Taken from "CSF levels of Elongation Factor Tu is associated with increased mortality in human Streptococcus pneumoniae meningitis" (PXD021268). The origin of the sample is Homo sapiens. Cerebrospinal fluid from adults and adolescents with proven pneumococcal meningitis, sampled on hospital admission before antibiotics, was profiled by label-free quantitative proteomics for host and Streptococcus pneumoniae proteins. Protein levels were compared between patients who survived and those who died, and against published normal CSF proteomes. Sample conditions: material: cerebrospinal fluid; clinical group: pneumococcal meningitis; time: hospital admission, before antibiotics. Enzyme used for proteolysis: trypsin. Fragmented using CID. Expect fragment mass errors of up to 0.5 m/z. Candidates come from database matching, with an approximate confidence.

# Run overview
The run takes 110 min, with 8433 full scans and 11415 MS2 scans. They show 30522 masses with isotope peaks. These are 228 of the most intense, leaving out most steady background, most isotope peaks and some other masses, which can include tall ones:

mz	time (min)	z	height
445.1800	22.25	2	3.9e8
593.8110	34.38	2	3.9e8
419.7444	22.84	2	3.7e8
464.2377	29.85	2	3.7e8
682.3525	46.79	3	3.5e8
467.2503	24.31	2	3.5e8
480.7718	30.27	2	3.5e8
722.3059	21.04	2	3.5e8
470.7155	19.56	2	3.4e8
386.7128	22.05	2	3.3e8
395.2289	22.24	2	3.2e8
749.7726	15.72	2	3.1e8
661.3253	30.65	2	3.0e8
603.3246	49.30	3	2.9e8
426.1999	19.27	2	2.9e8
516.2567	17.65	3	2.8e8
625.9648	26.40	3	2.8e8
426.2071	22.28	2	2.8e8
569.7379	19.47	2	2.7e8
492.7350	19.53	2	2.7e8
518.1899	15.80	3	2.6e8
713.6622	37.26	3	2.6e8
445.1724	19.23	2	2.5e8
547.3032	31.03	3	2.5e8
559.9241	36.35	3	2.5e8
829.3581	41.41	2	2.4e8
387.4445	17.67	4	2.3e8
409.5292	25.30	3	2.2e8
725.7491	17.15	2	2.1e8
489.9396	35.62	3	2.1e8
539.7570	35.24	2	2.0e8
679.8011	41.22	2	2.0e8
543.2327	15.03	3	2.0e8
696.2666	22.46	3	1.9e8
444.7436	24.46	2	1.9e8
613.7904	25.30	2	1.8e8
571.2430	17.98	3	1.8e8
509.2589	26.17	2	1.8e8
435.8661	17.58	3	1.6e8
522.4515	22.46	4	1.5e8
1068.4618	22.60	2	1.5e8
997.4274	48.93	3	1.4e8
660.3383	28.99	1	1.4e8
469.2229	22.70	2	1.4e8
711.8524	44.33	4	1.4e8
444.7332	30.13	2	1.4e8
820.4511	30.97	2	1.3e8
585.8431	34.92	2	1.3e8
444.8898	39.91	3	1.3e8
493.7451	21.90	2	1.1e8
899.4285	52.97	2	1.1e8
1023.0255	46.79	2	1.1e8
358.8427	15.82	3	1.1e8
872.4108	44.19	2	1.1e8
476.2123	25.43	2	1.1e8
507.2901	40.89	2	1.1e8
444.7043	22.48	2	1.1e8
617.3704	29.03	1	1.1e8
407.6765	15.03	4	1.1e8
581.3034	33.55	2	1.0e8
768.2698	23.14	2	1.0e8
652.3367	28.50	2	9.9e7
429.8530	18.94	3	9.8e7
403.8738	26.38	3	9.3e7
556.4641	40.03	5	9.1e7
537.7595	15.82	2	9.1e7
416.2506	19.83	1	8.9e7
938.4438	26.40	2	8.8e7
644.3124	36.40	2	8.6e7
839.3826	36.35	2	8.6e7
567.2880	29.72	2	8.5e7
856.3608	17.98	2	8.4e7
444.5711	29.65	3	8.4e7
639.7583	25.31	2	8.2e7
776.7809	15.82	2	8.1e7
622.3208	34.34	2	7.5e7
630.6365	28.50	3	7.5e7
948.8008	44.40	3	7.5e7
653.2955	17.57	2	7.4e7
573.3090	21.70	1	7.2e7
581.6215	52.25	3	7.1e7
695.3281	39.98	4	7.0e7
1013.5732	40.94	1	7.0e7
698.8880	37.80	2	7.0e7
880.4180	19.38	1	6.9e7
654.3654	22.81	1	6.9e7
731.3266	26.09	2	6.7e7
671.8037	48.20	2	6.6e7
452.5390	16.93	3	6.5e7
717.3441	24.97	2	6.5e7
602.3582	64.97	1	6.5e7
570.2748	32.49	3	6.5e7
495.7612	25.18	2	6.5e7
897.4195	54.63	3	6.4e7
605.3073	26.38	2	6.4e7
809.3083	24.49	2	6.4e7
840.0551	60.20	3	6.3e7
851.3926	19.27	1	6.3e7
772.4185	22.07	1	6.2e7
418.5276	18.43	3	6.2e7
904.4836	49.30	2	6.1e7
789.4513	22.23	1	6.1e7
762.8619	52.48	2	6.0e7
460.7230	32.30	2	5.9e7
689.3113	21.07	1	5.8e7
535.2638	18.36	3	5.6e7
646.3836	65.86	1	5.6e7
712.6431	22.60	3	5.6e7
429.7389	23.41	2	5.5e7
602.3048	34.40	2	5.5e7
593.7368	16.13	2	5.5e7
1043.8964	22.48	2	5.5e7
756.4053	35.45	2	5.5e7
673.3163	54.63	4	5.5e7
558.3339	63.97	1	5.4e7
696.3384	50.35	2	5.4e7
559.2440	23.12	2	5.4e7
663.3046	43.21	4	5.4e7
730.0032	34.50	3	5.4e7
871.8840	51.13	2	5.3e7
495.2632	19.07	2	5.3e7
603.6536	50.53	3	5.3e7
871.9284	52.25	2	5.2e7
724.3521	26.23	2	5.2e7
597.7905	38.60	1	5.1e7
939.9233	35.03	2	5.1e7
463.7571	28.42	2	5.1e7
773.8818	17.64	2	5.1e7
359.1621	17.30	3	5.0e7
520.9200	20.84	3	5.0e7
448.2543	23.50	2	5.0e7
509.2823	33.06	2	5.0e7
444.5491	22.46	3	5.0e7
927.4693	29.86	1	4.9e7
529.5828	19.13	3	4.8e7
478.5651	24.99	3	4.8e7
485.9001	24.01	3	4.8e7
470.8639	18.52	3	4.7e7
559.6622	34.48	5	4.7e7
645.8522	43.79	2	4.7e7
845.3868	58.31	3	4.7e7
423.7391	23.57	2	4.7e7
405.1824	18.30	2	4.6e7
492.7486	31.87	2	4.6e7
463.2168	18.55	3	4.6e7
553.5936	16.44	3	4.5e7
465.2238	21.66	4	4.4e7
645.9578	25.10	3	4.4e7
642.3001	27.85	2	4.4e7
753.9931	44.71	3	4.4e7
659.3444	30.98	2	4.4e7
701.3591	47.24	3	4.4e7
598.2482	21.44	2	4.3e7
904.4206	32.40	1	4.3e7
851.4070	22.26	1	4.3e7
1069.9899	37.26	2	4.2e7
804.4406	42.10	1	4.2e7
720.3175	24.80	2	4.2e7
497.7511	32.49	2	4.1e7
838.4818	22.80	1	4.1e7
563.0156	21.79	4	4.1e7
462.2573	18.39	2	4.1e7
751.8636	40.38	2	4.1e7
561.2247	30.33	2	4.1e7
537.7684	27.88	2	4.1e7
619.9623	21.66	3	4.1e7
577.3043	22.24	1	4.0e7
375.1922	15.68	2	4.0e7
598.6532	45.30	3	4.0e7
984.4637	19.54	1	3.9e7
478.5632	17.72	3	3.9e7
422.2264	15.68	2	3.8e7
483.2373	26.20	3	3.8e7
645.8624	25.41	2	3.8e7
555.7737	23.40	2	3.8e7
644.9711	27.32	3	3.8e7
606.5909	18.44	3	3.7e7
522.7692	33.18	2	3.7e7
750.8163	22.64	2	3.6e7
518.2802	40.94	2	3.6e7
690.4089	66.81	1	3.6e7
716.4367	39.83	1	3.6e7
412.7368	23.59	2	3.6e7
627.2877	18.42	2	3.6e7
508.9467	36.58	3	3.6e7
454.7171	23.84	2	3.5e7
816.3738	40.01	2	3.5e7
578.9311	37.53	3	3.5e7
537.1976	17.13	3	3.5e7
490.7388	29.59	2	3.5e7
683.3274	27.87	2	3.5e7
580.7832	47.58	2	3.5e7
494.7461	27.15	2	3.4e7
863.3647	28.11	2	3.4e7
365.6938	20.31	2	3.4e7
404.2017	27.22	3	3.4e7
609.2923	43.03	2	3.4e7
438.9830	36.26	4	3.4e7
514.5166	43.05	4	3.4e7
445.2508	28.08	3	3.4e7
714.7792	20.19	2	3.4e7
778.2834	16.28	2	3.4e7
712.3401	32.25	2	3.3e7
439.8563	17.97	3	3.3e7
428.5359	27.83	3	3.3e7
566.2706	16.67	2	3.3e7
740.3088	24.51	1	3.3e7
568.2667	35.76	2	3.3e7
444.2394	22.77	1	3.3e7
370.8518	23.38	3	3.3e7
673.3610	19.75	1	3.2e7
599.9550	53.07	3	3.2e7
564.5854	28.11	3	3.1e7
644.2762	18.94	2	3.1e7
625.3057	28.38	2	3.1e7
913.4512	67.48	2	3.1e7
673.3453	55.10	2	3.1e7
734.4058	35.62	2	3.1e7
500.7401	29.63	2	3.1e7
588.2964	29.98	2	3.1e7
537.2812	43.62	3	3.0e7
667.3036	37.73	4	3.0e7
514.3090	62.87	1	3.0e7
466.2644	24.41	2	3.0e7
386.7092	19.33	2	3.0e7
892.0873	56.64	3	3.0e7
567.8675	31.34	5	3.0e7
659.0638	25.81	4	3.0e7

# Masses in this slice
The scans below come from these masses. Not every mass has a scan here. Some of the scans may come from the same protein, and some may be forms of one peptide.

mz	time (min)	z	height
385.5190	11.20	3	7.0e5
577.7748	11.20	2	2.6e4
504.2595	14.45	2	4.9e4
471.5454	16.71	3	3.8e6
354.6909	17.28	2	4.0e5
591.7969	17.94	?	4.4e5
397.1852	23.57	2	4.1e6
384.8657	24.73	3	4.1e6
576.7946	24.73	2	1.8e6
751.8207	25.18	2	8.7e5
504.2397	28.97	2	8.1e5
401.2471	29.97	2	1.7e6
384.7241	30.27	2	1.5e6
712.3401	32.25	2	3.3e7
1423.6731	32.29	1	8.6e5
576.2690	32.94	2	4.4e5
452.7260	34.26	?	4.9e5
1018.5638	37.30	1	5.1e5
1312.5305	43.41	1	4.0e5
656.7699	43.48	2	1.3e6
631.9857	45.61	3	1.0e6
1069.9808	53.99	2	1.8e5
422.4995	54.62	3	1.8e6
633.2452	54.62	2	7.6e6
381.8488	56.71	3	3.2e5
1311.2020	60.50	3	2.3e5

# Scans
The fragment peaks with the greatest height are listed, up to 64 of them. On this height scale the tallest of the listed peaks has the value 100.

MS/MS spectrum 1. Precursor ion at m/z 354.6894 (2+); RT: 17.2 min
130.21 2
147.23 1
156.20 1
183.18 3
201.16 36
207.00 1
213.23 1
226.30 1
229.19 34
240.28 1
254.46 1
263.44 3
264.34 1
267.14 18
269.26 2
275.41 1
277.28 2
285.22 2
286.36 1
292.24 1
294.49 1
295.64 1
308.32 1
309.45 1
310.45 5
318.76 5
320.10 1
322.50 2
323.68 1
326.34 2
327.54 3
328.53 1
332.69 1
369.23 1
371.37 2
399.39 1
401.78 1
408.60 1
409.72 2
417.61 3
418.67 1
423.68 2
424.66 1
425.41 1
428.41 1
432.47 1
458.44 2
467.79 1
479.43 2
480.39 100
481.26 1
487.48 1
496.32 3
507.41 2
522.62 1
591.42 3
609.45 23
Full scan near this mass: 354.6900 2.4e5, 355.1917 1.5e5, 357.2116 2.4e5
Ion assignments: [(201.16, "a(2)"), (229.19, "b(2) or y(2)"), (480.39, "y(5)"), (481.26, "y(5) M+1")]
Proposed sequence: EVGPPLP
Estimated confidence: medium
Next best: none in contention
From: Extracellular matrix protein 1 (ECM1, Q16610) (or a close relative), if the peptide is right

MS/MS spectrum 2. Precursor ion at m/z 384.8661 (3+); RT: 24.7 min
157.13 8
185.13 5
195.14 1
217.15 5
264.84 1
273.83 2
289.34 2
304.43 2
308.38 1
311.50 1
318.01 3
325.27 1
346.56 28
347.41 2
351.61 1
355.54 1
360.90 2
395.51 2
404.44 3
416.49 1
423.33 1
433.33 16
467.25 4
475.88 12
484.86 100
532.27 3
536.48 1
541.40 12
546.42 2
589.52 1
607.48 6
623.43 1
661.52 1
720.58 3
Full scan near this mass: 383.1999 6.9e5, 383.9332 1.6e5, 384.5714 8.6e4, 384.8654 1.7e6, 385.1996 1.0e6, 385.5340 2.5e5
Ion assignments: [(185.13, "b(2)"), (304.43, "b(6)++"), (395.51, "b(8)-H2O++"), (404.44, "b(8)++"), (433.33, "y(4)"), (475.88, "y(9)-H2O++"), (484.86, "y(9)++"), (541.40, "y(10)++"), (546.42, "y(5)"), (607.48, "b(6)"), (661.52, "y(6)"), (720.58, "b(7)")]
Proposed sequence: ALGHLDLSGNR
Estimated confidence: high
Next best: none in contention
From: Leucine-rich alpha-2-glycoprotein (LRG1, P02750)

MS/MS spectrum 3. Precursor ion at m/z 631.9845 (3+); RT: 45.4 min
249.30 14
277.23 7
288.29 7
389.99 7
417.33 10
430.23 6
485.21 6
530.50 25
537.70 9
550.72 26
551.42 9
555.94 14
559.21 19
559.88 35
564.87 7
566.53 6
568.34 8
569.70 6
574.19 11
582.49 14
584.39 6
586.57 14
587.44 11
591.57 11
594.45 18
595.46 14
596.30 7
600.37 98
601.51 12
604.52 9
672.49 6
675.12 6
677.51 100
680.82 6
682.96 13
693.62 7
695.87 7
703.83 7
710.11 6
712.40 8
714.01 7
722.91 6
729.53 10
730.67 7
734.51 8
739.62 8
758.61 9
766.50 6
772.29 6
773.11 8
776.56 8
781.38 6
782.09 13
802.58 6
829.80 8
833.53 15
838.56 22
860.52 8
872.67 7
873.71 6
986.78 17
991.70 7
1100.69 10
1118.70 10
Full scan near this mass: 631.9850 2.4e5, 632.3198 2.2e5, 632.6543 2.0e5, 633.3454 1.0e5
Ion assignments: none
Proposed sequence: no peptide assigned

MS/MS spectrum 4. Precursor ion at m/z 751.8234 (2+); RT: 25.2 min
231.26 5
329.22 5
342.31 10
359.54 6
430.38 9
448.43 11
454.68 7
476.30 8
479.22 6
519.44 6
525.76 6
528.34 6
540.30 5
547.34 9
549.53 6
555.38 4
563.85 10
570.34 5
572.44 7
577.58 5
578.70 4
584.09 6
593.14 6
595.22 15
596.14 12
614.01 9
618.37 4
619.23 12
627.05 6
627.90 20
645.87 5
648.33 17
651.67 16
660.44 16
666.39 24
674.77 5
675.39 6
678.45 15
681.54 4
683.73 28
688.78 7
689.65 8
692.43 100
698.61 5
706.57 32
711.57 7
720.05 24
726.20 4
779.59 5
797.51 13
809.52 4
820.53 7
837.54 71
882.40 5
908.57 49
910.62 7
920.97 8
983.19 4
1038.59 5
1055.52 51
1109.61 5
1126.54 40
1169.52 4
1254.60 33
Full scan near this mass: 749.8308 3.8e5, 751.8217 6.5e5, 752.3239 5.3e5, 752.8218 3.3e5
Ion assignments: [(231.26, "y(2)-H2O"), (430.38, "y(4)-H2O"), (448.43, "y(4)"), (479.22, "b(5)"), (563.85, "b(11)++"), (595.22, "y(5)"), (627.90, "b(12)++"), (648.33, "y(6)-H2O"), (666.39, "y(6)"), (678.45, "a(7)"), (692.43, "b(13)++"), (706.57, "b(7)"), (797.51, "y(7)"), (809.52, "a(8)"), (820.53, "b(8)-NH3"), (837.54, "b(8)"), (908.57, "b(9)"), (910.62, "y(8)"), (1038.59, "b(10)-NH3"), (1055.52, "b(10)"), (1109.61, "b(11)-NH3"), (1126.54, "b(11)"), (1254.60, "b(12)")]
Proposed sequence: GVAHNNLMAM(+15.99)AQET
Estimated confidence: high
Next best: none in contention
From: Complement C4-B (C4B, P0C0L5) (or a close relative)

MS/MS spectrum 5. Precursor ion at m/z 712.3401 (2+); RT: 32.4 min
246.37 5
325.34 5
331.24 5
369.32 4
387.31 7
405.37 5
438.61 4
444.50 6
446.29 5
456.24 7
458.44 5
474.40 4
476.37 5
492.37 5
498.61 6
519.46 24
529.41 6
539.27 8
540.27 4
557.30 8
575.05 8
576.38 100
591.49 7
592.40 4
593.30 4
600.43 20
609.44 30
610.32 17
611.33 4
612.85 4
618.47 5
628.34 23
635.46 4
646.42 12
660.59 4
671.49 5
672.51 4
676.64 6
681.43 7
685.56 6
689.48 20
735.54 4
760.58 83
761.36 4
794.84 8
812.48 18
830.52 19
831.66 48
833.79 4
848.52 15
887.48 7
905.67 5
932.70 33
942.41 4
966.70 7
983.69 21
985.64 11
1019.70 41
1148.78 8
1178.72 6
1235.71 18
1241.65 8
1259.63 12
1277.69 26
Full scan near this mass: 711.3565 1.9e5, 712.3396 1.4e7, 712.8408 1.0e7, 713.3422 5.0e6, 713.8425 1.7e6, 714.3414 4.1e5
Ion assignments: [(246.37, "y(2)"), (387.31, "b(4)-H2O"), (405.37, "b(4)"), (474.40, "b(5)-H2O"), (492.37, "b(5)"), (519.46, "y(4)"), (575.05, "y(11)++"), (576.38, "y(5)"), (593.30, "b(6)"), (609.44, "y(12)-H2O++"), (618.47, "y(12)++"), (646.42, "b(7)-H2O"), (671.49, "y(6)-H2O"), (689.48, "y(6)"), (735.54, "b(8)"), (760.58, "y(7)"), (830.52, "b(9)-H2O"), (831.66, "y(8)"), (848.52, "b(9)"), (887.48, "b(10)-H2O"), (905.67, "b(10)"), (932.70, "y(9)"), (1019.70, "y(10)"), (1148.78, "y(11)"), (1178.72, "b(12)"), (1235.71, "y(12)"), (1259.63, "b(13)-H2O"), (1277.69, "b(13)")]
Proposed sequence: STSESTAALGC(+57.02)LVK
Estimated confidence: high
Next best: none in contention
From: Immunoglobulin heavy constant gamma 4 (IGHG4, P01861) (or a close relative)

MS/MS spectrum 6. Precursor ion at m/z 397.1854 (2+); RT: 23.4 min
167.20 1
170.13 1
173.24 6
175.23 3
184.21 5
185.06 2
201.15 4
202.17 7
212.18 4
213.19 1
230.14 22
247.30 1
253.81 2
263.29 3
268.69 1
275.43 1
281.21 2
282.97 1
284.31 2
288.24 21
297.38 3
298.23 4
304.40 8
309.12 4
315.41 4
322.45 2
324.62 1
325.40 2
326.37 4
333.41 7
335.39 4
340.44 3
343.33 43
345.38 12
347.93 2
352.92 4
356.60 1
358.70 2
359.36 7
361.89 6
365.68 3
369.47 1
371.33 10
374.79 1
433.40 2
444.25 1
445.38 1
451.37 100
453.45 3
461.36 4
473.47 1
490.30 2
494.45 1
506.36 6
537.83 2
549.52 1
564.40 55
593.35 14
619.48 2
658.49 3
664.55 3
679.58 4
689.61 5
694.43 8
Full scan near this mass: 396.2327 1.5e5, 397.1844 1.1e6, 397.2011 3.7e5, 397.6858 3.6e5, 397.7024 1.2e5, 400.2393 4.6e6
Ion assignments: [(173.24, "a(2)"), (175.23, "y(1)"), (201.15, "b(2)"), (288.24, "b(3)"), (359.36, "y(3)"), (506.36, "y(4)"), (593.35, "y(5)")]
Proposed sequence: EASFSPR
Estimated confidence: low
Next best: none in contention
From: Inter-alpha-trypsin inhibitor heavy chain H4 (ITIH4, Q14624), if the peptide is right

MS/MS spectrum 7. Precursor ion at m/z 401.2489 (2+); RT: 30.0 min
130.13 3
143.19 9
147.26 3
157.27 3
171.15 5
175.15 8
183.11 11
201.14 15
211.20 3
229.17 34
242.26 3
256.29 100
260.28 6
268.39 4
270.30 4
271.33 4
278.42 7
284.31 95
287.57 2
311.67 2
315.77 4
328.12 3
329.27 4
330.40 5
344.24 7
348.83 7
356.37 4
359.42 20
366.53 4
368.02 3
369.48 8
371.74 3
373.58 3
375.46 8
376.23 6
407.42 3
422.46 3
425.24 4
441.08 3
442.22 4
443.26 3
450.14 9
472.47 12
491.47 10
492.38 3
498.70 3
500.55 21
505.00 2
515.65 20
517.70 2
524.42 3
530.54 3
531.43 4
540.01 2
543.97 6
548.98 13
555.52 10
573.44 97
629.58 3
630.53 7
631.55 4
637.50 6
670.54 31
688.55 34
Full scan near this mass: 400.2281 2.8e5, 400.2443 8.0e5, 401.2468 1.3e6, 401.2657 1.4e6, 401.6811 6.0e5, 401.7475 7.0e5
Ion assignments: [(147.26, "y(1)"), (201.14, "a(2)"), (211.20, "b(2)-H2O"), (229.17, "b(2)"), (242.26, "y(2)-H2O"), (260.28, "y(2)"), (359.42, "y(3)"), (472.47, "y(4)"), (524.42, "b(5)-H2O"), (555.52, "y(5)-H2O"), (573.44, "y(5)"), (637.50, "b(6)-H2O"), (688.55, "y(6)")]
Proposed sequence: LDTLVLK
Estimated confidence: high
Next best: none in contention
From: Leucine-rich alpha-2-glycoprotein (LRG1, P02750)

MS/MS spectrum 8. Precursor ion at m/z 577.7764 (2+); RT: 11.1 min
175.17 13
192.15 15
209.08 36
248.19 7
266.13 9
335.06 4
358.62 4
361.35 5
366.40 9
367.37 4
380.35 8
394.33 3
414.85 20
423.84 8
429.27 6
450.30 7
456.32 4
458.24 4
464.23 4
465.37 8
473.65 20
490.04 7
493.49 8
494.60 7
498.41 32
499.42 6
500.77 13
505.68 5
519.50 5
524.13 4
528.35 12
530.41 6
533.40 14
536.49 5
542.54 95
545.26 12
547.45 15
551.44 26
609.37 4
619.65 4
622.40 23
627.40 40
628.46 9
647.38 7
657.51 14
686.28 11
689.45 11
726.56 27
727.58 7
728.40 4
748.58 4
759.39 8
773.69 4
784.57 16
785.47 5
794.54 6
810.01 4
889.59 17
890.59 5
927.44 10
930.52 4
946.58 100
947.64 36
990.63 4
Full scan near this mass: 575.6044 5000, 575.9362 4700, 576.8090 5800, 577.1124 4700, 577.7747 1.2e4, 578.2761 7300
Ion assignments: [(175.17, "y(1)"), (192.15, "b(2)-NH3"), (209.08, "b(2)"), (248.19, "b(3)-H2O"), (266.13, "b(3)"), (361.35, "y(3)"), (429.27, "b(4)"), (498.41, "y(4)"), (499.42, "y(4) M+1"), (528.35, "b(5)"), (533.40, "y(9)-H2O++"), (542.54, "y(9)++"), (609.37, "y(5)-H2O"), (627.40, "y(5)"), (628.46, "y(5) M+1"), (657.51, "b(6)"), (726.56, "y(6)"), (727.58, "y(6) M+1"), (794.54, "b(7)"), (889.59, "y(7)"), (890.59, "y(7) M+1"), (946.58, "y(8)"), (947.64, "y(8) M+1")]
Proposed sequence: AHGYVEHSVR
Estimated confidence: high
Next best: none in contention
From: Haptoglobin (HP, P00738)

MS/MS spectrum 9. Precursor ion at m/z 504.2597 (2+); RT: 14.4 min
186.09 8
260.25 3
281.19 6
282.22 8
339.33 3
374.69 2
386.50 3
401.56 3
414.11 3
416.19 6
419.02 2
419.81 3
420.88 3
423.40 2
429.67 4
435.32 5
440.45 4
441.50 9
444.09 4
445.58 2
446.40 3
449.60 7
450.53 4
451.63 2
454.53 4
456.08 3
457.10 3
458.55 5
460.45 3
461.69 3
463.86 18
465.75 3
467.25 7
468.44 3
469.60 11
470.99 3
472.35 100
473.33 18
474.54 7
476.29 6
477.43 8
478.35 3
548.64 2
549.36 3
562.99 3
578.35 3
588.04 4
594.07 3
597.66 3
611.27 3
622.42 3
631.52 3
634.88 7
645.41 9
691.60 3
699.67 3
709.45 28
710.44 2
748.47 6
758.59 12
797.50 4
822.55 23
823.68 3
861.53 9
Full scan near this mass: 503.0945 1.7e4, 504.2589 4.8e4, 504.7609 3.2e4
Ion assignments: [(260.25, "y(2)"), (282.22, "b(2)-NH3"), (549.36, "y(5)"), (709.45, "y(6)"), (710.44, "y(6) M+1"), (748.47, "b(6)"), (822.55, "y(7)"), (823.68, "y(7) M+1"), (861.53, "b(7)")]
Proposed sequence: (+57.02)-KLC(+57.02)M(+15.99)AALK
Estimated confidence: medium
Next best: K(+57.02)LC(+57.02)M(+15.99)AALK, very low
Same sequence; the site is what is uncertain.
From: Vitamin D-binding protein (GC, P02774)

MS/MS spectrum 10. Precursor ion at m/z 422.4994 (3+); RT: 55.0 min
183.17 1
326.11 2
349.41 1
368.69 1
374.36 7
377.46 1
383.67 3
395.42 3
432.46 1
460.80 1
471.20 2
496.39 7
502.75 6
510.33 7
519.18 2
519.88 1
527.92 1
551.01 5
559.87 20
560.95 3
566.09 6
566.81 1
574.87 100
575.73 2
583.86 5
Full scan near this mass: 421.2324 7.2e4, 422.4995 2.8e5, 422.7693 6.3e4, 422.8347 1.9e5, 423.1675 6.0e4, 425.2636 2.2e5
Ion assignments: [(374.36, "b(8)++"), (502.75, "b(10)++"), (519.18, "y(4)"), (559.87, "b(11)++"), (574.87, "b(6)"), (575.73, "b(6) M+1")]
Proposed sequence: SEEGGDGDEKDK
Estimated confidence: fairly high
Next best: none in contention
From: Plasma membrane calcium-transporting ATPase 1 (ATP2B1, P20020)

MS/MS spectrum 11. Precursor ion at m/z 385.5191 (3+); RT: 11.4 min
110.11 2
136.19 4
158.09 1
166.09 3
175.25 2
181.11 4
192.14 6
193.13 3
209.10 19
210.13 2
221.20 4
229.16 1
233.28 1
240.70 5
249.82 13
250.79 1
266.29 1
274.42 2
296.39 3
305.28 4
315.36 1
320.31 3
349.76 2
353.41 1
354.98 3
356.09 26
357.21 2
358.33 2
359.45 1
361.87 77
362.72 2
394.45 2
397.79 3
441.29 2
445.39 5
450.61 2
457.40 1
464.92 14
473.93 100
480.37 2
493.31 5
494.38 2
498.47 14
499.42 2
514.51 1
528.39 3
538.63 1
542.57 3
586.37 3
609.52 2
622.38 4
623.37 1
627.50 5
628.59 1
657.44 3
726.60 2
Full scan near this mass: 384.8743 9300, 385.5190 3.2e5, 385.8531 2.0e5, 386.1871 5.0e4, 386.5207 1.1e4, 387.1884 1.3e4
The same neutral mass as scan 8, at another charge and at about the same time. Recurring here: scan 8's b(2), b(5), b(6), y(4), y(5) and y(9)++.
Ion assignments: [(110.11, "imm(H)"), (136.19, "imm(Y)"), (209.10, "b(2)"), (249.82, "y(4)++"), (274.42, "y(2)"), (356.09, "y(9)-H2O+++"), (361.87, "y(9)+++"), (397.79, "b(7)++"), (445.39, "y(7)++"), (464.92, "y(8)-H2O++"), (473.93, "y(8)++"), (480.37, "y(4)-H2O"), (498.47, "y(4)"), (499.42, "y(4) M+1"), (528.39, "b(5)"), (542.57, "y(9)++"), (627.50, "y(5)"), (628.59, "y(5) M+1"), (657.44, "b(6)")]
Proposed sequence: AHGYVEHSVR
Estimated confidence: high
Next best: none in contention
From: Haptoglobin (HP, P00738)

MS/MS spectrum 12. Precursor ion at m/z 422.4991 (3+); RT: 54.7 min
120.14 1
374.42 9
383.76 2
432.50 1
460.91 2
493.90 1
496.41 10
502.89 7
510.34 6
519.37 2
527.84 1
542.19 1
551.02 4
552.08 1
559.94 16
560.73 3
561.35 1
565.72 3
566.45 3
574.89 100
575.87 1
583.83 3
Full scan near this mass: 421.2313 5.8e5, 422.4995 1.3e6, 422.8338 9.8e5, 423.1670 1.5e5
The same precursor as scan 10 and at about the same time. Shared peaks include that scan's b(6), b(8)++, b(10)++ and b(11)++.
Ion assignments: [(374.42, "b(8)++"), (460.91, "y(9)++"), (502.89, "b(10)++"), (559.94, "b(11)++"), (574.89, "b(6)"), (575.87, "b(6) M+1")]
Proposed sequence: SEEGGDGDEKDK
Estimated confidence: high
Next best: none in contention
From: Plasma membrane calcium-transporting ATPase 1 (ATP2B1, P20020)

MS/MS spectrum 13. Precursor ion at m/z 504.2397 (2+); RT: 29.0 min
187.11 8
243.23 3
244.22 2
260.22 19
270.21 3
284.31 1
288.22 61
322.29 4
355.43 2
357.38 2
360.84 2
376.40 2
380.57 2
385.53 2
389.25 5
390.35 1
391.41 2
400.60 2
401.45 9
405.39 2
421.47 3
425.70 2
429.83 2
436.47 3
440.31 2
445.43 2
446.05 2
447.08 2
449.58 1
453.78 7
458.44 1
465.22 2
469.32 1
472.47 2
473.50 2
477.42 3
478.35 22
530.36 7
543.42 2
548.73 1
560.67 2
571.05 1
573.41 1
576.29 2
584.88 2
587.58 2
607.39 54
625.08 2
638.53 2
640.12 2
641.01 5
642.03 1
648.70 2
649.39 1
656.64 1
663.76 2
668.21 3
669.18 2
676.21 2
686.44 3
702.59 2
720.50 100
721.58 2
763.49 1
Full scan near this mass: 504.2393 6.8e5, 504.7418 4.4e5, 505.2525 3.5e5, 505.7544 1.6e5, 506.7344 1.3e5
Ion assignments: [(260.22, "a(2)"), (270.21, "b(2)-H2O"), (288.22, "b(2)"), (322.29, "y(2)"), (401.45, "b(3)"), (453.78, "y(7)++"), (478.35, "y(4)"), (530.36, "b(4)"), (607.39, "y(5)"), (686.44, "b(6)"), (720.50, "y(6)"), (721.58, "y(6) M+1")]
Proposed sequence: TWIEGVM(+15.99)R
Estimated confidence: high
Next best: none in contention
From: Plasminogen (PLG, P00747)

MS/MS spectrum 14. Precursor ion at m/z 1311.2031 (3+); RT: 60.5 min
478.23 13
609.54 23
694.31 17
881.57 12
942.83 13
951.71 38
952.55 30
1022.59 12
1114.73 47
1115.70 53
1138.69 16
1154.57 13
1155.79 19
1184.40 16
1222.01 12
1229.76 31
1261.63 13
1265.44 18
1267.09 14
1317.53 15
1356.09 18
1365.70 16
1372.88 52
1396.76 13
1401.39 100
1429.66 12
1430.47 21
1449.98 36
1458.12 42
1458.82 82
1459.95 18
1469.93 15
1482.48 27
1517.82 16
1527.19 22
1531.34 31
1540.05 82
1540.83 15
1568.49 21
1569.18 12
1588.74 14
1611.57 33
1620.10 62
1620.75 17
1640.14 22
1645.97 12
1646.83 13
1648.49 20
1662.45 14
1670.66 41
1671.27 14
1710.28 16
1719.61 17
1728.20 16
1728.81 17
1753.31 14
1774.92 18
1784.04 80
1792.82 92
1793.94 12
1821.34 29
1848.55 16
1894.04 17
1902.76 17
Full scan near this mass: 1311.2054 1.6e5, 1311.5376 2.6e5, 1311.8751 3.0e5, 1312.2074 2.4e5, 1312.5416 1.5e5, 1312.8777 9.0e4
Ion assignments: [(478.23, "b(3)"), (609.54, "y(5)"), (694.31, "b(5)"), (951.71, "y(9)"), (1114.73, "y(10)"), (1155.79, "y(20)++"), (1317.53, "b(11)"), (1429.66, "y(26)++"), (1458.12, "y(27)++"), (1482.48, "b(25)-H2O++"), (1517.82, "b(26)-H2O++"), (1540.05, "y(28)++"), (1568.49, "b(27)-H2O++"), (1620.10, "y(29)++"), (1645.97, "y(14)"), (1646.83, "y(14) M+1"), (1662.45, "b(29)++"), (1670.66, "y(30)++"), (1728.20, "y(31)++"), (1774.92, "y(15)"), (1792.82, "b(16)"), (1793.94, "b(16) M+1")]
Proposed sequence: (+57.02)-YQEDTC(+57.02)YGDAGSAFAVHDLEEDTWYATGILSFDK
Estimated confidence: very low
Next best: none in contention
From: Haptoglobin (HP, P00738), if the peptide is right

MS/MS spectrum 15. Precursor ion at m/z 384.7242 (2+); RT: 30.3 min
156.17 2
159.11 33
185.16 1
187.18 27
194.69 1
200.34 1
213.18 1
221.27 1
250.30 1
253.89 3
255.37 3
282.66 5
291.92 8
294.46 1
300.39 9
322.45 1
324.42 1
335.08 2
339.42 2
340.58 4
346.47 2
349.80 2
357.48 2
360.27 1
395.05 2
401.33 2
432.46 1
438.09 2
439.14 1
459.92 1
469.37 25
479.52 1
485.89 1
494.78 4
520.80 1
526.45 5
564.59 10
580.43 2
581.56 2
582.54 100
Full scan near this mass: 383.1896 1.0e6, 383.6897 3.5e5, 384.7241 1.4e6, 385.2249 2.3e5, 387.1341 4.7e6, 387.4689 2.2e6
Ion assignments: [(159.11, "a(2)"), (187.18, "b(2)"), (291.92, "y(5)++"), (300.39, "b(3)"), (469.37, "y(4)"), (582.54, "y(5)")]
Proposed sequence: VSLQPPK
Estimated confidence: medium
Next best: none in contention
From: Cilium assembly protein DZIP1L (DZIP1L, Q8IYY4), if the peptide is right

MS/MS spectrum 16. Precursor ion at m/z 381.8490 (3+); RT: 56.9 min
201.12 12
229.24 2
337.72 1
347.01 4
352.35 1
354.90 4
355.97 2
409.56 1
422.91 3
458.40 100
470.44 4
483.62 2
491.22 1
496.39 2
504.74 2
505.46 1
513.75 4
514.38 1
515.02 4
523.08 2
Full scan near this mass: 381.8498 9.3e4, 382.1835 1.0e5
Ion assignments: none
Proposed sequence: no reliable match

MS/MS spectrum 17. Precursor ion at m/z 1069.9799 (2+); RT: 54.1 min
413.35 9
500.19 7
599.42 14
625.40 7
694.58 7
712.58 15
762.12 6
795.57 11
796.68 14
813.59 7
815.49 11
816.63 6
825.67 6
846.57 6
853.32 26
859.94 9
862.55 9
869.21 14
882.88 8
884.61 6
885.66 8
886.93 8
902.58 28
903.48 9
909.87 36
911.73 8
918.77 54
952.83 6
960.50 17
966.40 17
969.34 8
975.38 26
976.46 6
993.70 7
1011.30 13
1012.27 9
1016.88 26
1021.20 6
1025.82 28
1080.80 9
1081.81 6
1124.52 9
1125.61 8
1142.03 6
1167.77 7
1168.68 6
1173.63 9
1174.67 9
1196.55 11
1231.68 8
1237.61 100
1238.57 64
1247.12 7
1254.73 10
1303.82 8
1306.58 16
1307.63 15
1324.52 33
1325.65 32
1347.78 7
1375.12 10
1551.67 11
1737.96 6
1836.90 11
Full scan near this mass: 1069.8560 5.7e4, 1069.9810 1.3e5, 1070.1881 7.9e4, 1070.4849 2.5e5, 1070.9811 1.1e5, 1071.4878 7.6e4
Ion assignments: [(815.49, "y(7)"), (816.63, "y(7) M+1"), (853.32, "b(7)"), (869.21, "b(15)++"), (884.61, "y(8)-H2O"), (902.58, "y(8)"), (903.48, "y(8) M+1"), (918.77, "b(16)++"), (1011.30, "b(9)"), (1012.27, "b(9) M+1"), (1025.82, "b(18)++"), (1124.52, "b(10)"), (1237.61, "b(11)"), (1238.57, "b(11) M+1"), (1306.58, "b(12)-H2O"), (1307.63, "b(12)-H2O M+1"), (1324.52, "b(12)"), (1325.65, "b(12) M+1")]
Proposed sequence: FGM(+15.99)HFC(+57.02)GGTLISPEWVLTA
Estimated confidence: high
Next best: none in contention
From: Plasminogen (PLG, P00747)

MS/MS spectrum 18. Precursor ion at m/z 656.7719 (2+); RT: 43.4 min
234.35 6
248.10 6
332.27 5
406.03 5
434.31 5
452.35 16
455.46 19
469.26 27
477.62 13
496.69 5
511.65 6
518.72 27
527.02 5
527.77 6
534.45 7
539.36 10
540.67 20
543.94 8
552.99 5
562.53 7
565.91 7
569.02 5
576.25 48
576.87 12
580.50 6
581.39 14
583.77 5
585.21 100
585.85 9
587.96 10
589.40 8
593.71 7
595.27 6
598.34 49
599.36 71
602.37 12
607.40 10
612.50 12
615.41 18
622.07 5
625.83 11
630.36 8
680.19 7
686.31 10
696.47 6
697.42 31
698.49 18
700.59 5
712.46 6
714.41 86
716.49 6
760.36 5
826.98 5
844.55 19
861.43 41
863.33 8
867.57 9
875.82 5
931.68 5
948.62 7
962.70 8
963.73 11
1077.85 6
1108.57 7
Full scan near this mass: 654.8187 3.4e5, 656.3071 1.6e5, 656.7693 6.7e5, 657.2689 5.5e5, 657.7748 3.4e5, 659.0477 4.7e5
Ion assignments: [(434.31, "y(4)-H2O"), (452.35, "y(4)"), (581.39, "y(5)-H2O"), (598.34, "b(5)-NH3"), (599.36, "y(5)"), (615.41, "b(5)"), (696.47, "b(6)-H2O"), (697.42, "b(6)-NH3"), (714.41, "b(6)"), (844.55, "b(7)-NH3"), (861.43, "b(7)"), (948.62, "b(8)")]
Proposed sequence: WQEGNVFSC(+57.02)SV
Estimated confidence: high
Next best: none in contention
From: Immunoglobulin heavy constant gamma 4 (IGHG4, P01861)

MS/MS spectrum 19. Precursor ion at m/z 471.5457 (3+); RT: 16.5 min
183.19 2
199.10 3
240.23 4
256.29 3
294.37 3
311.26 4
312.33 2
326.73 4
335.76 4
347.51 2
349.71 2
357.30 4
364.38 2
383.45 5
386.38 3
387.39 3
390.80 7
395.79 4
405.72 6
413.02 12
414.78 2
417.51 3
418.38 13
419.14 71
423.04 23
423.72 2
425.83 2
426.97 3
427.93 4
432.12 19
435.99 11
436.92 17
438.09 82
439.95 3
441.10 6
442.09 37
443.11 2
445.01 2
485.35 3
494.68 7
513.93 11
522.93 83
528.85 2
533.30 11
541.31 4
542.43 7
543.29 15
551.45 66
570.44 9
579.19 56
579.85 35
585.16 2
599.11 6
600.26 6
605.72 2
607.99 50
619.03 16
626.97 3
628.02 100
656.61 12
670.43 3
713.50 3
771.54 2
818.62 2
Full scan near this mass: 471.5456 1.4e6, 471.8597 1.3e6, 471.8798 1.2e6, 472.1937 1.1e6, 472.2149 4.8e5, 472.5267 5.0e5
Ion assignments: none
Proposed sequence: no reliable match

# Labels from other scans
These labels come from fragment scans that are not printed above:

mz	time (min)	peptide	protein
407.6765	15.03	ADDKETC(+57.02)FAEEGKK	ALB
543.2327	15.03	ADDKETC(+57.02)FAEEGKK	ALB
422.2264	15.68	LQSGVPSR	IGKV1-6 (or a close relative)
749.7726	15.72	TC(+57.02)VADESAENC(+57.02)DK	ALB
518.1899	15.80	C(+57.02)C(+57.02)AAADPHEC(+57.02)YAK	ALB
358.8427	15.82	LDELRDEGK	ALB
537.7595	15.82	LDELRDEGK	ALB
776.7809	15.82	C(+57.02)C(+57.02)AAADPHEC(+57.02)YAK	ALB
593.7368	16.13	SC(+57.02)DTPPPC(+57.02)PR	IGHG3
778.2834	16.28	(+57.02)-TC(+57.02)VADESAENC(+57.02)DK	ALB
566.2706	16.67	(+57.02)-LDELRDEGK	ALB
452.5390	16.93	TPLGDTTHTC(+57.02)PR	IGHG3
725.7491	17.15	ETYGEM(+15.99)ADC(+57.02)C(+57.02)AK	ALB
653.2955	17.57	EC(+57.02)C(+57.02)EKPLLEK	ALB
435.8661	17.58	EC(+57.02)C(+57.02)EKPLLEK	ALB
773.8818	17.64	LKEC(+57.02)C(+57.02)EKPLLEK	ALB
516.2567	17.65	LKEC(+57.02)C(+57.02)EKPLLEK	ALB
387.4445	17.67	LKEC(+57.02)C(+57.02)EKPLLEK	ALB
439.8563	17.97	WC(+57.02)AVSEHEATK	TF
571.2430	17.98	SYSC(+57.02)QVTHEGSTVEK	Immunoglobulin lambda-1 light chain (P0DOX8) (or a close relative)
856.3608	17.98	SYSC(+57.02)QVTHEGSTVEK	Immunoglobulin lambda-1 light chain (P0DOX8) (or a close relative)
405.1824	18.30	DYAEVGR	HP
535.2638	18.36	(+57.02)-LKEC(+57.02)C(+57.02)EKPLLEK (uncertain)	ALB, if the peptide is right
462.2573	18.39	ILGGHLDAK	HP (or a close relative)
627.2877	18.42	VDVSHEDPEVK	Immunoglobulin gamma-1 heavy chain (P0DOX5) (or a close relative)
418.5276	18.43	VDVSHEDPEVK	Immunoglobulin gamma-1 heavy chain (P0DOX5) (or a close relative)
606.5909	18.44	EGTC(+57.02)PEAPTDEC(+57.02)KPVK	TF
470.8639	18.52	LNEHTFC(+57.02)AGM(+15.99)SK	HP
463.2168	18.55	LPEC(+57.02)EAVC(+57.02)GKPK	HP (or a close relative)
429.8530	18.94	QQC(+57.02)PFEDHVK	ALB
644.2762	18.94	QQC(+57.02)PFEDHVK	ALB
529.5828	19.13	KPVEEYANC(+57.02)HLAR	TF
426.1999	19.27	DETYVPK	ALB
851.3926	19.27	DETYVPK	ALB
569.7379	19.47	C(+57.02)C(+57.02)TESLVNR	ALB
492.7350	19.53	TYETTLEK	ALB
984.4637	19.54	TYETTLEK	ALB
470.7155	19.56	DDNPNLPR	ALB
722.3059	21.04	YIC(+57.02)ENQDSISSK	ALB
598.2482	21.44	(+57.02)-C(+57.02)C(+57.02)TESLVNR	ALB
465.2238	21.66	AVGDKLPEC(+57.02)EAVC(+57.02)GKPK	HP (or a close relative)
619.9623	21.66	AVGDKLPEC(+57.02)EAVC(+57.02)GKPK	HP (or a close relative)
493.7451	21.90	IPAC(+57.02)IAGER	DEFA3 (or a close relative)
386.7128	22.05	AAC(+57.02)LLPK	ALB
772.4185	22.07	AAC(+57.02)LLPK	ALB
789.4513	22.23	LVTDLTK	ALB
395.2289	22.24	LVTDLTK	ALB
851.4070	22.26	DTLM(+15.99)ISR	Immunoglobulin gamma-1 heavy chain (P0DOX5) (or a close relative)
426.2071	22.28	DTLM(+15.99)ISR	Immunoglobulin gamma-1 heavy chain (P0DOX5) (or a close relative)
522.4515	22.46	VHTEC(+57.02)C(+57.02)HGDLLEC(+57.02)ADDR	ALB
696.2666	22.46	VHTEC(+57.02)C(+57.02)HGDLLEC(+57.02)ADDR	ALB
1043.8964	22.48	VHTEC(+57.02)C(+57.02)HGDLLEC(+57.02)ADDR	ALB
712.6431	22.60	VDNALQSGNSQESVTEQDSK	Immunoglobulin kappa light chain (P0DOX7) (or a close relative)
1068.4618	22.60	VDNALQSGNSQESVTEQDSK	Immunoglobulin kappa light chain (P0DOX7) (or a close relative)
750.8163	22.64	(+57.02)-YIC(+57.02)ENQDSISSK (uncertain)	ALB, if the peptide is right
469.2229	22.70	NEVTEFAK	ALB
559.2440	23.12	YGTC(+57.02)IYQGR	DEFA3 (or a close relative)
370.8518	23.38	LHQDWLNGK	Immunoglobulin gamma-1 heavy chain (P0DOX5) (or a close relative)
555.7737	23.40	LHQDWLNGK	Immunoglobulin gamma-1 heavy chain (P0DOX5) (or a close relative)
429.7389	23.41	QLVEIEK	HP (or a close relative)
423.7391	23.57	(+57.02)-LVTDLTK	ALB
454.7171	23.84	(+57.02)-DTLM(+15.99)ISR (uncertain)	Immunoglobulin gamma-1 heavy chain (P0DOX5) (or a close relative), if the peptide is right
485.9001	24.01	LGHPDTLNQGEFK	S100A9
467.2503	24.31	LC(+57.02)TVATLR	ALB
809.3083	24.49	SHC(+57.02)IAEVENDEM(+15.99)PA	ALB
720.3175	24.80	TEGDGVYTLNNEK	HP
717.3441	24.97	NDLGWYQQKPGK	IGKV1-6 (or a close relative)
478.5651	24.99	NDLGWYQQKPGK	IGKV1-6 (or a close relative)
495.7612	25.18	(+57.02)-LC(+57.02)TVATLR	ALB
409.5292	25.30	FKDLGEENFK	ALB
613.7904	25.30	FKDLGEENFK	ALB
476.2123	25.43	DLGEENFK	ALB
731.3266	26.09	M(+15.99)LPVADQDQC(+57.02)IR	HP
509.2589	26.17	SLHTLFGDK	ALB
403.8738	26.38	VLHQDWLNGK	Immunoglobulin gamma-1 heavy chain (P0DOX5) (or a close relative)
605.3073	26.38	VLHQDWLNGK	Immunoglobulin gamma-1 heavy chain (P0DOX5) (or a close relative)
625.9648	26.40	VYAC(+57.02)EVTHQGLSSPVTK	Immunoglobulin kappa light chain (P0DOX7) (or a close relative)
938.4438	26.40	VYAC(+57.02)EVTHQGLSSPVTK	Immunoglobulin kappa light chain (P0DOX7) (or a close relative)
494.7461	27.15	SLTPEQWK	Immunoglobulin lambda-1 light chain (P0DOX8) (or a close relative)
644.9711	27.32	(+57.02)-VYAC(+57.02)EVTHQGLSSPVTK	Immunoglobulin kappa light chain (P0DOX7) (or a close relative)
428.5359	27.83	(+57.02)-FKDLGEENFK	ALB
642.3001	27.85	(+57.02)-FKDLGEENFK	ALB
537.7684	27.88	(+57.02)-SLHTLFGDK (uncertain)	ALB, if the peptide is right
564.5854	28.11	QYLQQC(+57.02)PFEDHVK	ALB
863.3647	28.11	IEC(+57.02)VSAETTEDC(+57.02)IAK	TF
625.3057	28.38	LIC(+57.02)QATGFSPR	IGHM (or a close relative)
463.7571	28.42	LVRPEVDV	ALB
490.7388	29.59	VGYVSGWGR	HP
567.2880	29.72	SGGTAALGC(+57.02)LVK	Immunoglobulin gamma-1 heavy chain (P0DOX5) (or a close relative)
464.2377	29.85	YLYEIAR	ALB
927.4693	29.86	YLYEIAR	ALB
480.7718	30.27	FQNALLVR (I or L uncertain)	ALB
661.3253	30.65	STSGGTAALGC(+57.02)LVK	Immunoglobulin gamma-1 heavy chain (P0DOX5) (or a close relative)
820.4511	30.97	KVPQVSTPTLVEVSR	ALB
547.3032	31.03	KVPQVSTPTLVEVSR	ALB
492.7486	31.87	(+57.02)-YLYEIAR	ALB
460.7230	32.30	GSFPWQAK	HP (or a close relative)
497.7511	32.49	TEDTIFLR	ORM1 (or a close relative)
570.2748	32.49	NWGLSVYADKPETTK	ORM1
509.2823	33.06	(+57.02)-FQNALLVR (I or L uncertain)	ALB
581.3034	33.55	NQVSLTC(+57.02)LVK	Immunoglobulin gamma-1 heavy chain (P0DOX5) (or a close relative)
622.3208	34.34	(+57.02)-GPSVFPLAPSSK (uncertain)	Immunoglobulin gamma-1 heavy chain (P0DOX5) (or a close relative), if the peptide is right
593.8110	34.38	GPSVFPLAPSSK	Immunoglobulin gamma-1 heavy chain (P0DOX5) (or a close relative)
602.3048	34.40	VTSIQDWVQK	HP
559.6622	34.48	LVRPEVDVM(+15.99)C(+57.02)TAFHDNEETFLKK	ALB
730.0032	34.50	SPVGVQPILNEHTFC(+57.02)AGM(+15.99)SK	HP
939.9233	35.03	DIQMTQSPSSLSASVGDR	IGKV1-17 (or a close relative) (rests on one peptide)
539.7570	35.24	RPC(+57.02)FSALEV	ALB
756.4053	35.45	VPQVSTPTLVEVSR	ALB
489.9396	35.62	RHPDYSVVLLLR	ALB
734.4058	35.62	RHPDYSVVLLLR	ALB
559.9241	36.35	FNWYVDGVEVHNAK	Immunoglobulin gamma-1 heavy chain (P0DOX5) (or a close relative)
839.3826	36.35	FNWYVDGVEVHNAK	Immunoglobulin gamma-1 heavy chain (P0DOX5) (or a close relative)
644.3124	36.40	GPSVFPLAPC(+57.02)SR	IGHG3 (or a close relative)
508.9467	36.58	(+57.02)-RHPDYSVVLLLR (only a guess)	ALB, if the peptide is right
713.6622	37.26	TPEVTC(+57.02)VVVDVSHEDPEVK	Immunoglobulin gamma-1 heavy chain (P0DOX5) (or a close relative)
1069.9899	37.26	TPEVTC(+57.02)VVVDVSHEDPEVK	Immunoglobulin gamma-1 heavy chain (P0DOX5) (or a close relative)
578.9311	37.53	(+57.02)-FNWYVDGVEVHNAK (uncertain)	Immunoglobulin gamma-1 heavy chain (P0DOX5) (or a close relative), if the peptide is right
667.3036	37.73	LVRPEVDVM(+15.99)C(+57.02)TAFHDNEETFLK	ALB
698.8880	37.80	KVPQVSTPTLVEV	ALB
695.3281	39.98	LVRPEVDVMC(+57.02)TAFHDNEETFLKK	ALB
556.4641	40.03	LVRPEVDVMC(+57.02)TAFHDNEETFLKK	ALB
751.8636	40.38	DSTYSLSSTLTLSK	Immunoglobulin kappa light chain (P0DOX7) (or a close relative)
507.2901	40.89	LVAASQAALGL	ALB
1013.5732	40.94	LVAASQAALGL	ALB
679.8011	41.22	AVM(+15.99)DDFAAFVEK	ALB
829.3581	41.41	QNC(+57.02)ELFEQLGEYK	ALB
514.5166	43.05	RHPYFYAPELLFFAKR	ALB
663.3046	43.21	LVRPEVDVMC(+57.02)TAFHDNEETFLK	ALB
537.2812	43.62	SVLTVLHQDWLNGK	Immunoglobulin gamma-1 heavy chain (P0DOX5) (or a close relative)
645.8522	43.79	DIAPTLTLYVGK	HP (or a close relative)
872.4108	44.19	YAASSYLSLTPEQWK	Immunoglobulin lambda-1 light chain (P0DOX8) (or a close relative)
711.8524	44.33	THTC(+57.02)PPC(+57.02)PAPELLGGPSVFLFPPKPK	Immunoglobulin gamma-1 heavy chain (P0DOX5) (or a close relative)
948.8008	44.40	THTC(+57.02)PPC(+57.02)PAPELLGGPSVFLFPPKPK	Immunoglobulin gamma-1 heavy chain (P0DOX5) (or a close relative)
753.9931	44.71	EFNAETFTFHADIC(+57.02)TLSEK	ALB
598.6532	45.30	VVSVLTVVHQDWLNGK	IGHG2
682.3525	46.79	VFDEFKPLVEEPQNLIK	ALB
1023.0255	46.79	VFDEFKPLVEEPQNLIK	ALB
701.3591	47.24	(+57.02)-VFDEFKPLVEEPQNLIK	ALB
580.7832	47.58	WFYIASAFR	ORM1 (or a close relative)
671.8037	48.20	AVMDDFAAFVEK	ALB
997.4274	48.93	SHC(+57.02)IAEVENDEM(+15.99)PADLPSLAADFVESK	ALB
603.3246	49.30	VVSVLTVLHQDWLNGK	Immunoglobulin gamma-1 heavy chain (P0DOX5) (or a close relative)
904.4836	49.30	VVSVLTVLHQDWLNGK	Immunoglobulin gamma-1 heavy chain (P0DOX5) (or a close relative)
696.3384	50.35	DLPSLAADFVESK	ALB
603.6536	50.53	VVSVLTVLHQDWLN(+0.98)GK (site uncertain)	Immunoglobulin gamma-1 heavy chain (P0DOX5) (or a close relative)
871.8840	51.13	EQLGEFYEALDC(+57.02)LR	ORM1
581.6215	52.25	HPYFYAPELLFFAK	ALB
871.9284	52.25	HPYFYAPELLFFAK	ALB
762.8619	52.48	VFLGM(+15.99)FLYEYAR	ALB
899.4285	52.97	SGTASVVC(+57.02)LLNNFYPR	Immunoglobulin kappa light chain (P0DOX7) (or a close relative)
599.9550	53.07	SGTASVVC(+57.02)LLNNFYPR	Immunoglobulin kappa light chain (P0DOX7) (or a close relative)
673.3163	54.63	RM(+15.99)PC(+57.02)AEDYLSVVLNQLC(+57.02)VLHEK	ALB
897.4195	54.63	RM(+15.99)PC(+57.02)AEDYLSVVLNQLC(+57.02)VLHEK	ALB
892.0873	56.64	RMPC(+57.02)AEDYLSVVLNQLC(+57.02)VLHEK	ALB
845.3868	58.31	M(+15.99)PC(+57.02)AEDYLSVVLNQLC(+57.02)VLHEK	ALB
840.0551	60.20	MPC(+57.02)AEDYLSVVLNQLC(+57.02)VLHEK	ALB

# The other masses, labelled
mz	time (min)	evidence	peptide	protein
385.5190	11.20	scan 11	AHGYVEHSVR	HP
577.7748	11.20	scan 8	AHGYVEHSVR	HP
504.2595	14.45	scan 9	(+57.02)-KLC(+57.02)M(+15.99)AALK (site uncertain)	GC
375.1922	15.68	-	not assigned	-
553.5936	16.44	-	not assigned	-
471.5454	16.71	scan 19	not assigned	-
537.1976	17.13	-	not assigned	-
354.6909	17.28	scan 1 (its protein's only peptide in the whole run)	EVGPPLP (uncertain)	ECM1 (or a close relative), if the peptide is right (rests on one peptide)
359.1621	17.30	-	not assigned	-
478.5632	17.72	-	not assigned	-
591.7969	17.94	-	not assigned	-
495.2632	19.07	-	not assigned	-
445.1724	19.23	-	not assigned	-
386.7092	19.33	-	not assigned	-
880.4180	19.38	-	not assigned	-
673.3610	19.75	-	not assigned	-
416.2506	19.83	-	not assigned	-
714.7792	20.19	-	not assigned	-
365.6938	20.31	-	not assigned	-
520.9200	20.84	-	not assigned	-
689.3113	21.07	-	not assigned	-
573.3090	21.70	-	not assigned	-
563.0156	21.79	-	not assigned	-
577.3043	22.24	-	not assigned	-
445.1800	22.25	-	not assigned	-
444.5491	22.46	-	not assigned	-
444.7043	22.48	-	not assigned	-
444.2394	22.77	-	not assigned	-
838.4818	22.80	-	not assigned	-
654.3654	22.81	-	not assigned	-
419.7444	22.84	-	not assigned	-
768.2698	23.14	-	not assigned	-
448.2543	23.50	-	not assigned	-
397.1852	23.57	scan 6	EASFSPR (only a guess)	ITIH4, if the peptide is right
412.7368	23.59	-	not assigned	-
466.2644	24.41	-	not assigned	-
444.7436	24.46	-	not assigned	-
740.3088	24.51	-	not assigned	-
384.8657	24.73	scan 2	ALGHLDLSGNR	LRG1
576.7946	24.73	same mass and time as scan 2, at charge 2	ALGHLDLSGNR	LRG1
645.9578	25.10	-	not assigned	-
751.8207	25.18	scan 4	GVAHNNLMAM(+15.99)AQET	C4B (or a close relative)
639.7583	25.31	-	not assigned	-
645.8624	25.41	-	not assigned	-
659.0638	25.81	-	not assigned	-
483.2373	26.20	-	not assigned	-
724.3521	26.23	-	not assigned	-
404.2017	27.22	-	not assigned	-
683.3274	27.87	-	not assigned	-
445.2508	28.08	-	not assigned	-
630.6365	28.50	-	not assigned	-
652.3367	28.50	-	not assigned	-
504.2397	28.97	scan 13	TWIEGVM(+15.99)R	PLG
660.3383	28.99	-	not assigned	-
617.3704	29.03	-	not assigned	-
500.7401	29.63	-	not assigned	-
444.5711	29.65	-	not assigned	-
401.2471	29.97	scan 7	LDTLVLK	LRG1
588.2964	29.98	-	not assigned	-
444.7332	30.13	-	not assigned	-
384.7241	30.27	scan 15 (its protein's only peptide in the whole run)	VSLQPPK (uncertain)	DZIP1L, if the peptide is right (rests on one peptide)
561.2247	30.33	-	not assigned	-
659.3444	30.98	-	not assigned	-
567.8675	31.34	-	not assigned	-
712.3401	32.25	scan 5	STSESTAALGC(+57.02)LVK	IGHG4 (or a close relative)
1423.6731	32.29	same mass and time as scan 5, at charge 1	STSESTAALGC(+57.02)LVK	IGHG4 (or a close relative)
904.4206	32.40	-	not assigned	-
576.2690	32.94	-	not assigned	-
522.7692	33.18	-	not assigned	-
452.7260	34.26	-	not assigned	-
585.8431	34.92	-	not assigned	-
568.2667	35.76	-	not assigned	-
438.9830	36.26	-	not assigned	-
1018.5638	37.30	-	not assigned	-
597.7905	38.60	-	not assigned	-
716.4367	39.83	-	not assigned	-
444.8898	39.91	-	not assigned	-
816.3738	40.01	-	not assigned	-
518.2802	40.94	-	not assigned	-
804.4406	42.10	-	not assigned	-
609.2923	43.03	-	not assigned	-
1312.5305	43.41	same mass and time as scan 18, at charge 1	WQEGNVFSC(+57.02)SV	IGHG4
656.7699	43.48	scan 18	WQEGNVFSC(+57.02)SV	IGHG4
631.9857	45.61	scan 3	not assigned	-
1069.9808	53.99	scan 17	FGM(+15.99)HFC(+57.02)GGTLISPEWVLTA	PLG
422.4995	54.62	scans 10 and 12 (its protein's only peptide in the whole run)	SEEGGDGDEKDK	ATP2B1 (rests on one peptide)
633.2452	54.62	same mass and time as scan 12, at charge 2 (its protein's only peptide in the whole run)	SEEGGDGDEKDK	ATP2B1 (rests on one peptide)
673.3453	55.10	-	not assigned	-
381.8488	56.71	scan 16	not assigned	-
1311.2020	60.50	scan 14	(+57.02)-YQEDTC(+57.02)YGDAGSAFAVHDLEEDTWYATGILSFDK (only a guess)	HP, if the peptide is right
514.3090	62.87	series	probably a PEG-type polymer or detergent, one of a series 44.026 Da apart in neutral mass	-
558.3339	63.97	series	probably a PEG-type polymer or detergent, one of a series 44.026 Da apart in neutral mass	-
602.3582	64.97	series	probably a PEG-type polymer or detergent, one of a series 44.026 Da apart in neutral mass	-
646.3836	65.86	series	probably a PEG-type polymer or detergent, one of a series 44.026 Da apart in neutral mass	-
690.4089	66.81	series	probably a PEG-type polymer or detergent, one of a series 44.026 Da apart in neutral mass	-
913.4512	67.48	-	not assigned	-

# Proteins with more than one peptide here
- Scans 2 and 7: 2 peptides of Leucine-rich alpha-2-glycoprotein (LRG1, P02750). These scans cover residues 142-148 and 165-175 of its 347 residues.
- Scans 5 and 18: 2 peptides of Immunoglobulin heavy constant gamma 4 (IGHG4, P01861). These scans cover residues 17-30 and 297-307 of its 396 residues. 1 of the peptides could also come from a close relative.
- Scans 13 and 17: 2 peptides of Plasminogen (PLG, P00747). These scans cover residues 602-620 and 801-808 of its 810 residues.